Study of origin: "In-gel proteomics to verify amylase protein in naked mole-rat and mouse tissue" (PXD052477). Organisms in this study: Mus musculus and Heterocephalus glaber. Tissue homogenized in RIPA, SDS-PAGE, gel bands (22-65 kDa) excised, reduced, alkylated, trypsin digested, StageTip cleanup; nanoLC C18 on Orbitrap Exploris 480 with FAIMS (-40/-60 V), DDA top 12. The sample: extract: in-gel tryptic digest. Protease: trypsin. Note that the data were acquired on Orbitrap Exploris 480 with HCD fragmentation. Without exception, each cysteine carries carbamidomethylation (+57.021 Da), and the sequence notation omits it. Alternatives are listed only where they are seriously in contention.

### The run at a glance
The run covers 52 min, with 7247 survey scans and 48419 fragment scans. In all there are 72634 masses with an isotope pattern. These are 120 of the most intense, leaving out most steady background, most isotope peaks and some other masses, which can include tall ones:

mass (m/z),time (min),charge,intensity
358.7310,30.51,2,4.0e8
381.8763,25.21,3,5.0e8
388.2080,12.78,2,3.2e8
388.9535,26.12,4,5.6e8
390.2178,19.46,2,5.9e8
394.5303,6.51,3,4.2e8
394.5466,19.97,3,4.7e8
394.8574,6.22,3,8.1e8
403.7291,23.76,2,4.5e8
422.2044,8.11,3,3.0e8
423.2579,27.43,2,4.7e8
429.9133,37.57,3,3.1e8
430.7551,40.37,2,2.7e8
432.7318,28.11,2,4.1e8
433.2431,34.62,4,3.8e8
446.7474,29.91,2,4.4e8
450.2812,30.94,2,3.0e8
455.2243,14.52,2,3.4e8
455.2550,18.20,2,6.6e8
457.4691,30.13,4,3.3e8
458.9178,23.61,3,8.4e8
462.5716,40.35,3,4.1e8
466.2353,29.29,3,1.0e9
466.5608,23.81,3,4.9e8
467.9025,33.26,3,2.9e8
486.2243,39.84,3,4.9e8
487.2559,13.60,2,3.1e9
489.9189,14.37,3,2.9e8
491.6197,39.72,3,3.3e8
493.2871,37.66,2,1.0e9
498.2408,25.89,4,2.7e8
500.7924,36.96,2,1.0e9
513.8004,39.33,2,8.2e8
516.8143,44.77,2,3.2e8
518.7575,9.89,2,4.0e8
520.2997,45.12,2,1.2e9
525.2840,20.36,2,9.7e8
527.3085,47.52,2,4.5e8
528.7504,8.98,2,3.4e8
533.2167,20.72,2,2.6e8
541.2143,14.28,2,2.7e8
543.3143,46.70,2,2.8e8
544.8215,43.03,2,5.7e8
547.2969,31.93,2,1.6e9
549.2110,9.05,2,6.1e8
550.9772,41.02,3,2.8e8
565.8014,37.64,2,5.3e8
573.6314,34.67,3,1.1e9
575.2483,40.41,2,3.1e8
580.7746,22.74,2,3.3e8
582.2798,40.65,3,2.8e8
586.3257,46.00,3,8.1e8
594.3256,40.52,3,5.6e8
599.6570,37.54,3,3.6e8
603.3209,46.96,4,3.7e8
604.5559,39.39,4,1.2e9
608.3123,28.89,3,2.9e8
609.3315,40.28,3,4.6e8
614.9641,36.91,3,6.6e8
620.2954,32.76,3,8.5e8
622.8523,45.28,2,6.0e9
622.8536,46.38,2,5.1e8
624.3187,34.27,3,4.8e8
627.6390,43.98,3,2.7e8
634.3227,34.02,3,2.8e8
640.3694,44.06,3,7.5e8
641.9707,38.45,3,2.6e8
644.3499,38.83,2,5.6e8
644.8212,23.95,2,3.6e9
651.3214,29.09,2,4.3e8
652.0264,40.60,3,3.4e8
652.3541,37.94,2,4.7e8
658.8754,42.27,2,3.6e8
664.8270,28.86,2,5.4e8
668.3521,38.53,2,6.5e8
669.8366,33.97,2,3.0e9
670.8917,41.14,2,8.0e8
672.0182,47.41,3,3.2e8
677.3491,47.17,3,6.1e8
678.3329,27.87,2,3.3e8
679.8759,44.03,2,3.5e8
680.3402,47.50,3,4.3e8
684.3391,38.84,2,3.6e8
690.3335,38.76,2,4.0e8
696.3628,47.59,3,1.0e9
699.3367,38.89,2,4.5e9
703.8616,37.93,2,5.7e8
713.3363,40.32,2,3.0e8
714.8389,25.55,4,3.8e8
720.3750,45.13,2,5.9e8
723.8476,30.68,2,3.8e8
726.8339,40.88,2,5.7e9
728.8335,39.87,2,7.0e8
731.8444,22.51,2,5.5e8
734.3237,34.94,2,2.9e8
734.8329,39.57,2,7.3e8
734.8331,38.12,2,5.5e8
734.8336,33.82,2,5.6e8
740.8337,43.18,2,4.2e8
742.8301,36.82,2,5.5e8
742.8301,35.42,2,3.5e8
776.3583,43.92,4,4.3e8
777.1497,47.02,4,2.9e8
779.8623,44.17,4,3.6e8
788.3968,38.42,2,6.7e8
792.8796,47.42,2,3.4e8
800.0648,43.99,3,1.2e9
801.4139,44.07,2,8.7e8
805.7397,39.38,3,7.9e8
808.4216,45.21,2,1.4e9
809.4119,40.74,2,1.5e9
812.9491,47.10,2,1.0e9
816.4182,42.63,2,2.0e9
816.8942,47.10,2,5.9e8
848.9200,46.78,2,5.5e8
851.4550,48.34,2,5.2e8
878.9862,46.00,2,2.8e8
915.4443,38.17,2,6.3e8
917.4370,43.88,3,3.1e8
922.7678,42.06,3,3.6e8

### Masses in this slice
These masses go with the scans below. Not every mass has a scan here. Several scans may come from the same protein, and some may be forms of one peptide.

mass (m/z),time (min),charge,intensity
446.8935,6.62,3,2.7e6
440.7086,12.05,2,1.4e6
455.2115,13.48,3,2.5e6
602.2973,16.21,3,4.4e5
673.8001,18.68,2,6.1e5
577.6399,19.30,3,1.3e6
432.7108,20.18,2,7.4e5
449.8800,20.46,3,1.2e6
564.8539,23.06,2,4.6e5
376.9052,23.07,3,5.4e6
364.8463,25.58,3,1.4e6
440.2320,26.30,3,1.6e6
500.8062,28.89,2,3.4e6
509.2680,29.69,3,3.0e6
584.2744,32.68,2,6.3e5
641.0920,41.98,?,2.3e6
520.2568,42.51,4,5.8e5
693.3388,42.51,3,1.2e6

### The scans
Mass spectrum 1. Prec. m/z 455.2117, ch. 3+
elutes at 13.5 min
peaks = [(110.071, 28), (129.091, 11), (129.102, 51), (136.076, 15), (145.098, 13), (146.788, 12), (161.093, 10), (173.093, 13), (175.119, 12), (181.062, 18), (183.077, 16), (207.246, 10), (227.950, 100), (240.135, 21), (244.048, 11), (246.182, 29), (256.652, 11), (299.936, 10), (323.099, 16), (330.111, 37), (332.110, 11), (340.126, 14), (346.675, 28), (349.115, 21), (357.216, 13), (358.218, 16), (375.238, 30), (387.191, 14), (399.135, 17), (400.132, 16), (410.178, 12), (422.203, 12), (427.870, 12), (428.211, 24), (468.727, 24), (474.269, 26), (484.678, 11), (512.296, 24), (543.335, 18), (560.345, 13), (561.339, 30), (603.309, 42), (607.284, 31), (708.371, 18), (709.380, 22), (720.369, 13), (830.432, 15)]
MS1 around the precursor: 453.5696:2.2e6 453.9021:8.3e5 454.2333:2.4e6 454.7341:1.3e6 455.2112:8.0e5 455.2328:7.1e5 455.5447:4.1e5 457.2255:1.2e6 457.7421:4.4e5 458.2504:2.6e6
Sequence: QNNAYNM[+15.9949]HSIR
ID confidence: confident
Assignments: imm. H at 110.07, imm. Y at 136.08, y1 at 175.12, y4²⁺ at 256.65, b3-NH3 at 340.13, y3 at 375.24, y6²⁺ at 387.19, b4-H2O at 410.18, y7²⁺ at 468.73, y4 at 512.30, y6-CH4SO at 709.38

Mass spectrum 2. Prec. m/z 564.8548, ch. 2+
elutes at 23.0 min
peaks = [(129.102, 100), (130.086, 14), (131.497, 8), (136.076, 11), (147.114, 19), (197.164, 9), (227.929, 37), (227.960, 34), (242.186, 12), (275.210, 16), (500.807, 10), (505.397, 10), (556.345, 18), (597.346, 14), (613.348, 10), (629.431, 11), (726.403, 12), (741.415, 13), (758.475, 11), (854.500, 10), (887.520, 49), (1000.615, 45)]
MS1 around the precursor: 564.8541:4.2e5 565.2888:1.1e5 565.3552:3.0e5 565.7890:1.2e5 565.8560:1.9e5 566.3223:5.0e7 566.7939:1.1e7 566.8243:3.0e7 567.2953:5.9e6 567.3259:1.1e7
Sequence: KLEELQLKK
ID confidence: confident
Assignments: y1-H2O at 129.10, y1-NH3 at 130.09, y1 at 147.11, b2 at 242.19, y2 at 275.21, y8²⁺ at 500.81, precursor-NH3²⁺ at 556.35, b5 at 613.35, y5 at 629.43, b6 at 741.42, y6 at 758.48, b7 at 854.50, y7 at 887.52, y8 at 1000.62

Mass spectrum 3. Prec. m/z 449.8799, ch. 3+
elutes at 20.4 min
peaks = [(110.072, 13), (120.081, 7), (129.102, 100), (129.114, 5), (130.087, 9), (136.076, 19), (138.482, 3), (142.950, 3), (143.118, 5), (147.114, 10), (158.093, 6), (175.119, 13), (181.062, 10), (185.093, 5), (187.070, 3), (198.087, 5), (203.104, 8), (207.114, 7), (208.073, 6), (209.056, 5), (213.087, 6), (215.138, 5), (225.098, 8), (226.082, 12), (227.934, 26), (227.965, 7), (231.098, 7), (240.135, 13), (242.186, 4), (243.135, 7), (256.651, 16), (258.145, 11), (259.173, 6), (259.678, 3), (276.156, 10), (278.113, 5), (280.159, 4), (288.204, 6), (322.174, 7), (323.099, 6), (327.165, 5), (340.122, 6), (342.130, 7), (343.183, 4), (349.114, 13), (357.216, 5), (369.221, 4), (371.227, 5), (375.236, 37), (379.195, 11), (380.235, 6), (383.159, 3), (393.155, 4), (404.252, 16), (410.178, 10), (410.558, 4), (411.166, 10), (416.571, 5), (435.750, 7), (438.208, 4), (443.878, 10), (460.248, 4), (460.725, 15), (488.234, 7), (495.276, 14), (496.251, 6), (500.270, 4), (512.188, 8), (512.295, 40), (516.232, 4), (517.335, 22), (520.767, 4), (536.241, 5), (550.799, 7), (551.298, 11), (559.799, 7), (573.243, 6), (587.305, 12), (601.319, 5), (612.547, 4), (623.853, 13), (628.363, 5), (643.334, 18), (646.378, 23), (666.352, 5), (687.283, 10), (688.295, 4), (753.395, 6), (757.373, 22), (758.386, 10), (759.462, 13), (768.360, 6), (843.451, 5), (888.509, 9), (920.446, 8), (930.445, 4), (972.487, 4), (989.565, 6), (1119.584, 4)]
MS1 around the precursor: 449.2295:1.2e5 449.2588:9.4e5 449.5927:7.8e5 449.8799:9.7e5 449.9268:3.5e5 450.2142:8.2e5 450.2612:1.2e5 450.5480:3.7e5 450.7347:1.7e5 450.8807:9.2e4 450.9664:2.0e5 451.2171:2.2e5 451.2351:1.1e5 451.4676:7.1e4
Compared with scan 1, this peptide measures about 16.00 Da lighter. Shared peaks include that scan's y1, y3, y4 and y4²⁺. Shifted by that mass, divided by the ion's charge: scan 1's y6²⁺ to 379.20, y7²⁺ to 460.73.
Sequence: QNNAYNMHSIR
ID confidence: confident
Assignments: imm. H at 110.07, imm. R at 129.11, imm. Y at 136.08, y1-NH3 at 158.09, y1 at 175.12, b2-H2O at 225.10, b2-NH3 at 226.08, y4²⁺ at 256.65, y2 at 288.20, y5²⁺ at 322.17, b3-NH3 at 340.12, y3 at 375.24, y6²⁺ at 379.20, b4-H2O at 410.18, b4-NH3 at 411.17, precursor-H2O³⁺ at 443.88, y7²⁺ at 460.73, y4-NH3 at 495.28, y8²⁺ at 496.25, y4 at 512.30, b5-H2O at 573.24, y5 at 643.33, b6-H2O at 687.28, y6 at 757.37, y7 at 920.45
Apparently also in the isolation window: VKETELELKEK (3+, m/z 449.26): y1 at 147.11, y2 at 276.16, b3 at 357.22, y3 at 404.25, y4 at 517.34, b5 at 587.31, y5 at 646.38, y6 at 759.46, y7 at 888.51

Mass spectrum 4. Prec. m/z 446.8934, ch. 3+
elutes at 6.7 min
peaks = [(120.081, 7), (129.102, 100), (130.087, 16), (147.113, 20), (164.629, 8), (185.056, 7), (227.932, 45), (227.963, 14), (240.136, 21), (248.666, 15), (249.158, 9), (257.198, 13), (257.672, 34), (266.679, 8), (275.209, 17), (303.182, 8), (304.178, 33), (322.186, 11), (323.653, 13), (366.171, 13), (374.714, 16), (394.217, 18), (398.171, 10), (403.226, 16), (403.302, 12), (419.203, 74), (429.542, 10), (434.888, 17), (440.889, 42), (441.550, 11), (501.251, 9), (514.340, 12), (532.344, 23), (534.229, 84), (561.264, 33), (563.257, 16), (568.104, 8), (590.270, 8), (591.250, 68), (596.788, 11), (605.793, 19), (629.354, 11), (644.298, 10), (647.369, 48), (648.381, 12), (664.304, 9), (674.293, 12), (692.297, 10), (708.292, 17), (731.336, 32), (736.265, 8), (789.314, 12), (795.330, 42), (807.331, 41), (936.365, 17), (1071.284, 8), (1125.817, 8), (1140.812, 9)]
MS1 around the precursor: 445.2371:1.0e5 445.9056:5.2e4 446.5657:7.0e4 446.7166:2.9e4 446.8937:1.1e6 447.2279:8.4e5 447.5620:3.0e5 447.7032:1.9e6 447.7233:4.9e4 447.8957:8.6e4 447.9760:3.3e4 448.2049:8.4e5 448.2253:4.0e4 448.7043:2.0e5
Sequence: SFERGDDISGKK
ID confidence: likely
Assignments: imm. F at 120.08, y1-H2O at 129.10, y1-NH3 at 130.09, y1 at 147.11, y2-H2O at 257.20, y5-H2O²⁺ at 257.67, y5²⁺ at 266.68, y2 at 275.21, precursor-H2O³⁺ at 440.89, y5-H2O at 514.34, y5 at 532.34, b11²⁺ at 596.79, y6-H2O at 629.35, y6 at 647.37, a6 at 664.30, b6-H2O at 674.29, b6 at 692.30, b7-H2O at 789.31, b7 at 807.33

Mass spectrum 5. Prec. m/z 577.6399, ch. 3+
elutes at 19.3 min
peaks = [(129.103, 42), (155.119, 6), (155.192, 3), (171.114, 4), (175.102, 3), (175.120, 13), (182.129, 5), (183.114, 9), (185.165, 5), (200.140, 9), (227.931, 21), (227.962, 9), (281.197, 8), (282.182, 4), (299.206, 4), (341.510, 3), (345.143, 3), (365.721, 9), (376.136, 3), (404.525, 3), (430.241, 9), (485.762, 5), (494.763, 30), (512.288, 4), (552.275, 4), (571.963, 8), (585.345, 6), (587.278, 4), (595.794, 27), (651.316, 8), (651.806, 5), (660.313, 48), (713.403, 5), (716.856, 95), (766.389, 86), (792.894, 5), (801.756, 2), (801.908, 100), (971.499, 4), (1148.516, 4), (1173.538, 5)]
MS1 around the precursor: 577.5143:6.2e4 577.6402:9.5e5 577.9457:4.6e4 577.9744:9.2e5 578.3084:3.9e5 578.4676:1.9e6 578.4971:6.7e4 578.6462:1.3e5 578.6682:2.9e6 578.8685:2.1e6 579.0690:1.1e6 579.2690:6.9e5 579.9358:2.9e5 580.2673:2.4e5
Sequence: KALTGHVEEVALGLLK with an iron(III) ion in place of three protons (+52.911 Da); the site is not settled
ID confidence: possible
Could also be: KATFAQRSGPPWQEK, unlikely
More than one peptide fits the precursor and some of the fragments.
Assignments, taking the likeliest candidate: y1-H2O at 129.10, b2-H2O at 182.13, b2-NH3 at 183.11, b2 at 200.14, y6-NH3²⁺ at 299.21, precursor-NH3³⁺ at 571.96, y14²⁺ at 766.39, y15²⁺ at 801.91

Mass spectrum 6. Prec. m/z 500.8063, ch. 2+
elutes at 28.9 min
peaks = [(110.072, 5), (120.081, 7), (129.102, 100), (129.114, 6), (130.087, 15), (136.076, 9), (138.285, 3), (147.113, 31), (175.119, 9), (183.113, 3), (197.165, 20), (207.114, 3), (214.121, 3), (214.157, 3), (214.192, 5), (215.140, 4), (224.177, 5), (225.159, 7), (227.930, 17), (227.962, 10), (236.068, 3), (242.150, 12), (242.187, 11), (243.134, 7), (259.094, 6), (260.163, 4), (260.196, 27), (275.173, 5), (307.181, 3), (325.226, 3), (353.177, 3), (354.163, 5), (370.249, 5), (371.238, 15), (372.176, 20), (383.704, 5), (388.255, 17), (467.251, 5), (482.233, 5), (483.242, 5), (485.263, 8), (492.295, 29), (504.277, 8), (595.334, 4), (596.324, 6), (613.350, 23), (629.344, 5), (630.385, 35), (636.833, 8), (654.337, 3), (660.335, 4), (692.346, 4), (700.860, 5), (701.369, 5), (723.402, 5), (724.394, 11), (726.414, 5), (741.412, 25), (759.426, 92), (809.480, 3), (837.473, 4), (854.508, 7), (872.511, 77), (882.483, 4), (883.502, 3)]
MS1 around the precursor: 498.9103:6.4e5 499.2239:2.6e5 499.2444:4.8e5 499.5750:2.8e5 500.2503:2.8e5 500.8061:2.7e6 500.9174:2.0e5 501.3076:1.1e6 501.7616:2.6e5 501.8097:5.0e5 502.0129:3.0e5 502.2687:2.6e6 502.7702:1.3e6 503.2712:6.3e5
Relative to scan 2, the neutral mass is about 128.10 Da lighter. Shared peaks include that scan's b2, b5, b6, b7 and y1. Shifted by that mass: scan 2's y6 to 630.39 (y5 here), y7 to 759.43 (y6 here), y8 to 872.51 (y7 here).
Sequence: KLEELQLK
ID confidence: confident
Assignments: y1-H2O at 129.10, y1-NH3 at 130.09, y1 at 147.11, int(LQ-CO) at 214.16, a2 at 214.19, int(LE-CO) at 215.14, b2-H2O at 224.18, b2-NH3 at 225.16, int(LQ) at 242.15, b2 at 242.19, int(LE) at 243.13, int(EE) at 259.09, y2 at 260.20, b5²⁺ at 307.18, int(LEE) at 372.18, y3 at 388.26, b4-NH3 at 483.24, int(LEEL) at 485.26, precursor-NH3²⁺ at 492.30, b5-H2O at 595.33, b5-NH3 at 596.32, b5 at 613.35, y5 at 630.39, b6-H2O at 723.40, b6-NH3 at 724.39, b6 at 741.41, y6 at 759.43, b7-NH3 at 837.47, b7 at 854.51, y7 at 872.51

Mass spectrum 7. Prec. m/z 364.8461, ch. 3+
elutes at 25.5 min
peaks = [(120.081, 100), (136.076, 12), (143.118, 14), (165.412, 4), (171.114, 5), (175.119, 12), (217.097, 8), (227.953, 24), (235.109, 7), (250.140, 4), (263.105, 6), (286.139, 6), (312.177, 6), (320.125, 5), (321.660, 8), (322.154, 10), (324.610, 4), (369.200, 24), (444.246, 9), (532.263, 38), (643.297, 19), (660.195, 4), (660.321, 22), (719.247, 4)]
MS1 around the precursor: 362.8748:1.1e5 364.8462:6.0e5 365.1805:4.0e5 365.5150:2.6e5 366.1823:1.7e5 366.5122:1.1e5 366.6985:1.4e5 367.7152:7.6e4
Sequence: FDGLQYGHR
ID confidence: confident
Assignments: imm. F at 120.08, imm. Y at 136.08, int(GL-CO) at 143.12, int(GL) at 171.11, y1 at 175.12, a2 at 235.11, b2 at 263.11, int(DGL) at 286.14, y2 at 312.18, b3 at 320.13, y5-NH3²⁺ at 322.15, y3 at 369.20, y4 at 532.26, y5-NH3 at 643.30, y5 at 660.32

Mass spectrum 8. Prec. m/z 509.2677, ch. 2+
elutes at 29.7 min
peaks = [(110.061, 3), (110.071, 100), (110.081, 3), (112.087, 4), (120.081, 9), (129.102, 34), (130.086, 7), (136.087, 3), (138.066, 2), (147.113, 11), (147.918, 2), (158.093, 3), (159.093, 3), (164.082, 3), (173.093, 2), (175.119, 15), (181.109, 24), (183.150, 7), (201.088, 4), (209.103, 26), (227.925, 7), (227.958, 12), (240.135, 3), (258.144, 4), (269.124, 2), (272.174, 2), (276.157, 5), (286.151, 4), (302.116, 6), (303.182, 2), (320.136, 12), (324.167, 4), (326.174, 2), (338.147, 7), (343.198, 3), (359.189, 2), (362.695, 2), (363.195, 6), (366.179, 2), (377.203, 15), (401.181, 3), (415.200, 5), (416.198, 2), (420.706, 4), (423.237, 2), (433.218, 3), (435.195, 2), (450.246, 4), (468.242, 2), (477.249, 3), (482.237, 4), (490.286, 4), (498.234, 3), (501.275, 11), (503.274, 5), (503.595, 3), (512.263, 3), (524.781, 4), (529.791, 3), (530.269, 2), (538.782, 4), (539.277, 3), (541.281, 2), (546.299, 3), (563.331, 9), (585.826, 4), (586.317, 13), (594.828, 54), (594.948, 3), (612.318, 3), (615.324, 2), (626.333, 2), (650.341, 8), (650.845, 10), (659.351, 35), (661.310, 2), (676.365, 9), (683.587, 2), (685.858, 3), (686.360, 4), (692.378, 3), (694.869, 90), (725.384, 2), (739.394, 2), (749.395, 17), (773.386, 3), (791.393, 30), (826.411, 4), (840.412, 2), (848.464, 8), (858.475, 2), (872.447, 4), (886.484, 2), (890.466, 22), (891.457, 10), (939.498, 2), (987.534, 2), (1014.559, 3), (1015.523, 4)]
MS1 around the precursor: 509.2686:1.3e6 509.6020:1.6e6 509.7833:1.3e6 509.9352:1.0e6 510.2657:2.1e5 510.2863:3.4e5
Sequence: unidentified
Seems to contain ions of: HAEPSRVGELFQR (3+, m/z 509.27): y1 at 175.12, b2 at 209.10, b3 at 338.15, b4 at 435.20, y3 at 450.25, y4 at 563.33, y5 at 692.38, y6 at 749.40, y7 at 848.46

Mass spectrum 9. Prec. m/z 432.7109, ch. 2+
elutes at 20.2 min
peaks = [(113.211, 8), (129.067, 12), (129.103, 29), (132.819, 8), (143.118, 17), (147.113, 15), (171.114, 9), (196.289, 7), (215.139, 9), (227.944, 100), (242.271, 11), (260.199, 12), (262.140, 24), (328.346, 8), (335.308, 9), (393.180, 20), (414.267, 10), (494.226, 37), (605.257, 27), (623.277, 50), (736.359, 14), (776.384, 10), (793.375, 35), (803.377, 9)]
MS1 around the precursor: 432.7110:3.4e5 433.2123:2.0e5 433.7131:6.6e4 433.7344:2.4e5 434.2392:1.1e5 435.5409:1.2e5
Sequence: AGLETMDK
ID confidence: confident
Assignments: b2 at 129.07, y1-H2O at 129.10, int(GL-CO) at 143.12, y1 at 147.11, int(GL) at 171.11, y2 at 262.14, y3 at 393.18, y4 at 494.23, y5-H2O at 605.26, y5 at 623.28, y6 at 736.36, y7 at 793.38

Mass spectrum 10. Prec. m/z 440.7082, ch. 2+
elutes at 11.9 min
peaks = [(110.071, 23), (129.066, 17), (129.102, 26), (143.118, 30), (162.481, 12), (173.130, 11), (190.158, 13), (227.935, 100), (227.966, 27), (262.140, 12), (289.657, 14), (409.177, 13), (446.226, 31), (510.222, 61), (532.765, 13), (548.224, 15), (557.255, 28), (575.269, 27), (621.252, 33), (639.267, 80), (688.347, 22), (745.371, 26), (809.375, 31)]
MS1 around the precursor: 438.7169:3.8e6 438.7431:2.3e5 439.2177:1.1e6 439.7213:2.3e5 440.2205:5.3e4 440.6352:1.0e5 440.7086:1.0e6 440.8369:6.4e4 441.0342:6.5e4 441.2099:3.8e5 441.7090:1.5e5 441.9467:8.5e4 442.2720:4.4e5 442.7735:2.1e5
Relative to scan 9, this peptide measures about 15.99 Da heavier. Recurring here: that scan's b2 and y2. Shifted by that mass: that scan's y3 to 409.18, y4 to 510.22, y5 to 639.27, y7 to 809.38.
Sequence: AGLETM[+15.9949]DK
ID confidence: confident
Assignments: b2 at 129.07, y1-H2O at 129.10, y2 at 262.14, y3 at 409.18, y4-CH4SO at 446.23, y4 at 510.22, y5-CH4SO at 575.27, y5-H2O at 621.25, y5 at 639.27, y6-CH4SO at 688.35, y7-CH4SO at 745.37, y7 at 809.38

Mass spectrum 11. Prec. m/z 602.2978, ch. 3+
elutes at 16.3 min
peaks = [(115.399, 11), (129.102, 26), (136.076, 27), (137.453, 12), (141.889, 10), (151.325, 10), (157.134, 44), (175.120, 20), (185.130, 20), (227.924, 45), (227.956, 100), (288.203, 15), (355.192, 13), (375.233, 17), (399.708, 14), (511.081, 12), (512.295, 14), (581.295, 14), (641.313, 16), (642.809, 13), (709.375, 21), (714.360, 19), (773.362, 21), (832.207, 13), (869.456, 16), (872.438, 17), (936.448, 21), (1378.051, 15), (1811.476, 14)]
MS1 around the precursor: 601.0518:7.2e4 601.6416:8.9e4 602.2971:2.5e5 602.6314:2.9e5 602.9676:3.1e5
Relative to scan 1, this peptide measures about 441.26 Da heavier. The peaks in common include scan 1's y1, y3 and y4.
Sequence: ALEKQNNAYNM[+15.9949]HSIR
ID confidence: confident
Assignments: imm. Y at 136.08, a2 at 157.13, y1 at 175.12, b2 at 185.13, y2 at 288.20, y3 at 375.23, b7²⁺ at 399.71, y4 at 512.30, y5-H2O at 641.31, y6-CH4SO at 709.38, y6 at 773.36, b8 at 869.46, y7-CH4SO at 872.44, y7 at 936.45

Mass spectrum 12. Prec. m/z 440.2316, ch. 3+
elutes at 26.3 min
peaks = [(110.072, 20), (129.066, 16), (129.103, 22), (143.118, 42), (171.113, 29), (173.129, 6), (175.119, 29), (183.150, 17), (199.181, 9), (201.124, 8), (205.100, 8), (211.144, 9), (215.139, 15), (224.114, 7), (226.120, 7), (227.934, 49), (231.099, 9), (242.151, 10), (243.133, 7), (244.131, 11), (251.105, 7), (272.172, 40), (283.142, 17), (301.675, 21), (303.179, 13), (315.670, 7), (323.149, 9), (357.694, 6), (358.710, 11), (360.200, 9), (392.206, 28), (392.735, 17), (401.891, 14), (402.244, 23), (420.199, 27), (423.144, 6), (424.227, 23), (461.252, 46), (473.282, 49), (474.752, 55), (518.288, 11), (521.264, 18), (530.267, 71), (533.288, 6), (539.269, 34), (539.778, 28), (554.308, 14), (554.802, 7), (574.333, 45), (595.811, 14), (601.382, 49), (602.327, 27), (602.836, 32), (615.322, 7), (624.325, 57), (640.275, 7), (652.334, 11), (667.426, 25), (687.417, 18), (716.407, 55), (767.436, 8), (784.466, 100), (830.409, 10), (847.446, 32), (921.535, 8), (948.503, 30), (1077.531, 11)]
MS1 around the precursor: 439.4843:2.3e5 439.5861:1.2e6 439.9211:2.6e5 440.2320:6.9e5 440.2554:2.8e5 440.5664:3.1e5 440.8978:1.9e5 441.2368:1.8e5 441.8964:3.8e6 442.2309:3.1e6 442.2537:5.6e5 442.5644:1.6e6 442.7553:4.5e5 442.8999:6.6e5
Relative to scan 9, the neutral mass is about 454.27 Da heavier. Recurring here: that scan's b2. Moved by the same mass: that scan's y1 to 601.38 (y5 here), y2 to 716.41 (y6 here), y3 to 847.45 (y7 here), y4 to 948.50 (y8 here), y5 to 1077.53 (y9 here).
Sequence: AGLETMDKAVQR
ID confidence: confident
Assignments: b2 at 129.07, int(GL-CO) at 143.12, int(GL) at 171.11, y1 at 175.12, int(LE-CO) at 215.14, int(ET) at 231.10, b3 at 242.15, int(LE) at 243.13, int(DK) at 244.13, y2 at 303.18, y6²⁺ at 358.71, y3 at 402.24, y7²⁺ at 424.23, y4 at 473.28, y8²⁺ at 474.75, y9-H2O²⁺ at 530.27, y9²⁺ at 539.27, y10²⁺ at 595.81, y5 at 601.38, y11-H2O²⁺ at 615.32, y11²⁺ at 624.33, y6 at 716.41, y7-NH3 at 830.41, y7 at 847.45, y8 at 948.50, y9 at 1077.53
Apparently also in the isolation window: LPANHPLLTGQR (3+, m/z 439.59): b2 at 211.14, y3 at 360.20, y5 at 574.33, y6 at 687.42, y7 at 784.47

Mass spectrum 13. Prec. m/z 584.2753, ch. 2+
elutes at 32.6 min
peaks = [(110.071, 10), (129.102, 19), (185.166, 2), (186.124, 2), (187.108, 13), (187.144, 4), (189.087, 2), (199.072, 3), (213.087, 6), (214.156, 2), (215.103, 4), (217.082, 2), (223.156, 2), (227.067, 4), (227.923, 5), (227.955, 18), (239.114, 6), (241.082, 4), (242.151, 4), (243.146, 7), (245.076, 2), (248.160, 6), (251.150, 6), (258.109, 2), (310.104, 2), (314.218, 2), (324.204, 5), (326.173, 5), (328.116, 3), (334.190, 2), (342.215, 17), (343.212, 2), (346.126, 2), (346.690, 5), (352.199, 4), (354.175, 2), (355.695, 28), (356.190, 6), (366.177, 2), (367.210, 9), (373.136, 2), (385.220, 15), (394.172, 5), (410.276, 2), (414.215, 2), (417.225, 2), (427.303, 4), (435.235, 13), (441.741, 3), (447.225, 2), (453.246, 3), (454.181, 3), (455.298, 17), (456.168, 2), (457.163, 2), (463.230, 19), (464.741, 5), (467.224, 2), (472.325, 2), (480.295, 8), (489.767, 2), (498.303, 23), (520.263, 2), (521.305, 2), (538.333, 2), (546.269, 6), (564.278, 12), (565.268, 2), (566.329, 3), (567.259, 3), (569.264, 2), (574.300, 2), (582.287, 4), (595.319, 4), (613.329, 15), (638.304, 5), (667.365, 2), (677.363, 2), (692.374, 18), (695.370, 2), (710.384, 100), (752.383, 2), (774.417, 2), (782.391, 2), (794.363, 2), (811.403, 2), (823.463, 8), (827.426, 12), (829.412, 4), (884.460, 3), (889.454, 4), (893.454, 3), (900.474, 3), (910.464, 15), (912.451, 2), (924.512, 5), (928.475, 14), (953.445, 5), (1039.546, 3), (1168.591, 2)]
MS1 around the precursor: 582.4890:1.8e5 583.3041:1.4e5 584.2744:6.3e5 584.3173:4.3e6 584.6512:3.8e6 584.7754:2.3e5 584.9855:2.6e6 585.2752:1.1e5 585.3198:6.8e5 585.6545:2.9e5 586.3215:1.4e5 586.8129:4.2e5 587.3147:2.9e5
Sequence: DVDSLALCM[+15.9949]K
ID confidence: probable
Assignments: y1-H2O at 129.10, a2 at 187.11, b2 at 215.10, y3 at 454.18, y4 at 567.26, y5-CH4SO at 574.30, y5 at 638.30, y7-CH4SO at 774.42, y8 at 953.45
Apparently also in the isolation window: GGKVLQEDTLPDLHTK (3+, m/z 584.32): b3 at 243.15, y2 at 248.16, b4 at 342.22, y3 at 385.22, b5 at 455.30, y4 at 498.30, y5 at 613.33, y6 at 710.38, b8 at 827.43, y8 at 924.51, b9 at 928.48, y9 at 1039.55, y10 at 1168.59

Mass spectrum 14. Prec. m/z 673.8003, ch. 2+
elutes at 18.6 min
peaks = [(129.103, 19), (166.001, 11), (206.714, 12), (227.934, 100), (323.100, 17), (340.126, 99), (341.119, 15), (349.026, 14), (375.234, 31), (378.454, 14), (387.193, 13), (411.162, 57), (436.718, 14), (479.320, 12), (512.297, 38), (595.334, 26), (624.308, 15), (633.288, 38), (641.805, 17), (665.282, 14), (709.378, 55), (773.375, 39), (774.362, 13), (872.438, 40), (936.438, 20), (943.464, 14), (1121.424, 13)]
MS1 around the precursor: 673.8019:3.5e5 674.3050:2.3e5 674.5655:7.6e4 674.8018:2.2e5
Compared with scan 1, this peptide measures about 17.03 Da lighter. The peaks in common include scan 1's y3, y4 and y6²⁺.
Sequence: [-17.0265]-QNNAYNM[+15.9949]HSIR
ID confidence: confident
Assignments: b3-NH3 at 323.10, b3 at 340.13, y3 at 375.23, y6²⁺ at 387.19, b4 at 411.16, y4 at 512.30, y5-CH4SO at 595.33, precursor-CH4SO²⁺ at 641.81, precursor-NH3²⁺ at 665.28, y6-CH4SO at 709.38, y6 at 773.38, y7-CH4SO at 872.44, y7 at 936.44

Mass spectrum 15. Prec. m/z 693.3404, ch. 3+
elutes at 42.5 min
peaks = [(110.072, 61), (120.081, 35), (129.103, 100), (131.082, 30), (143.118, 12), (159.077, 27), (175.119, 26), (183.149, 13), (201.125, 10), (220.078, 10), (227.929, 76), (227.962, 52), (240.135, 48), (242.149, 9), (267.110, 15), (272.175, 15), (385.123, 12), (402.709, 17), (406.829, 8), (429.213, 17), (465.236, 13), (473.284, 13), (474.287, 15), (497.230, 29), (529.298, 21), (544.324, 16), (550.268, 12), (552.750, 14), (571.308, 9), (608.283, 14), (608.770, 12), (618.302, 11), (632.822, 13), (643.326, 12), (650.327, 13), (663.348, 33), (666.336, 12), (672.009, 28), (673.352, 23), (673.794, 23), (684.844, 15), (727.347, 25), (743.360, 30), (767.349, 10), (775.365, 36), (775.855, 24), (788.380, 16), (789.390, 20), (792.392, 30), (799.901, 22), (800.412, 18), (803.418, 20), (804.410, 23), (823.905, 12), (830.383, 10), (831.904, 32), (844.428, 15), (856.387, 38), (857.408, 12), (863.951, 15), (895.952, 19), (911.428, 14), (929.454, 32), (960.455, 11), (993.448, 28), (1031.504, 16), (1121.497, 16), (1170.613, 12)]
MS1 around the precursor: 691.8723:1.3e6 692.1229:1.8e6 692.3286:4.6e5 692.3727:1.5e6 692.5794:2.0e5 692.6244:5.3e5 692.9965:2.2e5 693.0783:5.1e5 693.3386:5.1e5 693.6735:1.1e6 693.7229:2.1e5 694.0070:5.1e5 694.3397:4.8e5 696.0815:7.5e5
Sequence: SAEKLWELQHEIEM[+15.9949]YR
ID confidence: confident
Assignments: imm. H at 110.07, a2 at 131.08, b2 at 159.08, y1 at 175.12, int(LWE) at 429.21, y7²⁺ at 497.23, b5 at 529.30, y8-NH3²⁺ at 552.75, y5-CH4SO at 663.35, precursor-CH4SO³⁺ at 672.01, y5 at 727.35, y11-CH4SO²⁺ at 743.36, y11²⁺ at 775.37, y6-CH4SO at 792.39, y12-CH4SO²⁺ at 799.90, y12²⁺ at 831.90, b7 at 844.43, y6 at 856.39, y13-CH4SO²⁺ at 863.95, y13²⁺ at 895.95, y7-CH4SO at 929.45, y7 at 993.45, y8 at 1121.50

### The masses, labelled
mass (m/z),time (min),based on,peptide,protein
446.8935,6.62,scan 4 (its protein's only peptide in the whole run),SFERGDDISGKK (uncertain),"Matcap2, if the peptide is right (rests on one peptide)"
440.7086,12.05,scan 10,AGLETM[+15.9949]DK,Faah
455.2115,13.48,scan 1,QNNAYNM[+15.9949]HSIR,Ppp2r5a
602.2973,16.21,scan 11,ALEKQNNAYNM[+15.9949]HSIR,Ppp2r5a
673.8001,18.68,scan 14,[-17.0265]-QNNAYNM[+15.9949]HSIR,Ppp2r5a
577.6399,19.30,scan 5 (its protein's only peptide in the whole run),KALTGHVEEVALGLLK + an iron(III) ion in place of three protons (+52.911 Da) (site open) (only a guess),"ANXA1, if the peptide is right (rests on one peptide)"
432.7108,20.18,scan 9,AGLETMDK,Faah
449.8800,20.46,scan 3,QNNAYNMHSIR,Ppp2r5a
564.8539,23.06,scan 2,KLEELQLKK,Ppp2r5a
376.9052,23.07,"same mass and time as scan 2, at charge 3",KLEELQLKK,Ppp2r5a
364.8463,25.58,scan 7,FDGLQYGHR,Qrsl1
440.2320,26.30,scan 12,AGLETMDKAVQR,Faah
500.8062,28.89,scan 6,KLEELQLK,Ppp2r5a
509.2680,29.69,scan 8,no label,-
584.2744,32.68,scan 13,DVDSLALCM[+15.9949]K,Faah
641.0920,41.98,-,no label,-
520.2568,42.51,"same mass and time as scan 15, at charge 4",SAEKLWELQHEIEM[+15.9949]YR,Faah
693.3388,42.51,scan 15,SAEKLWELQHEIEM[+15.9949]YR,Faah

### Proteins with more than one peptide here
- Scans 1, 2, 3, 6, 11 and 14: 4 peptides of Serine/threonine-protein phosphatase 2A 56 kDa regulatory subunit alpha isoform (Ppp2r5a, Q6PD03, Mus musculus). These scans cover residues 457-480 of its 486 residues.
- Scans 9, 10, 12, 13 and 15: 4 peptides of Fatty-acid amide hydrolase 1 (Faah, O08914, Mus musculus). These scans cover residues 50-61, 286-295 and 440-455 of its 579 residues.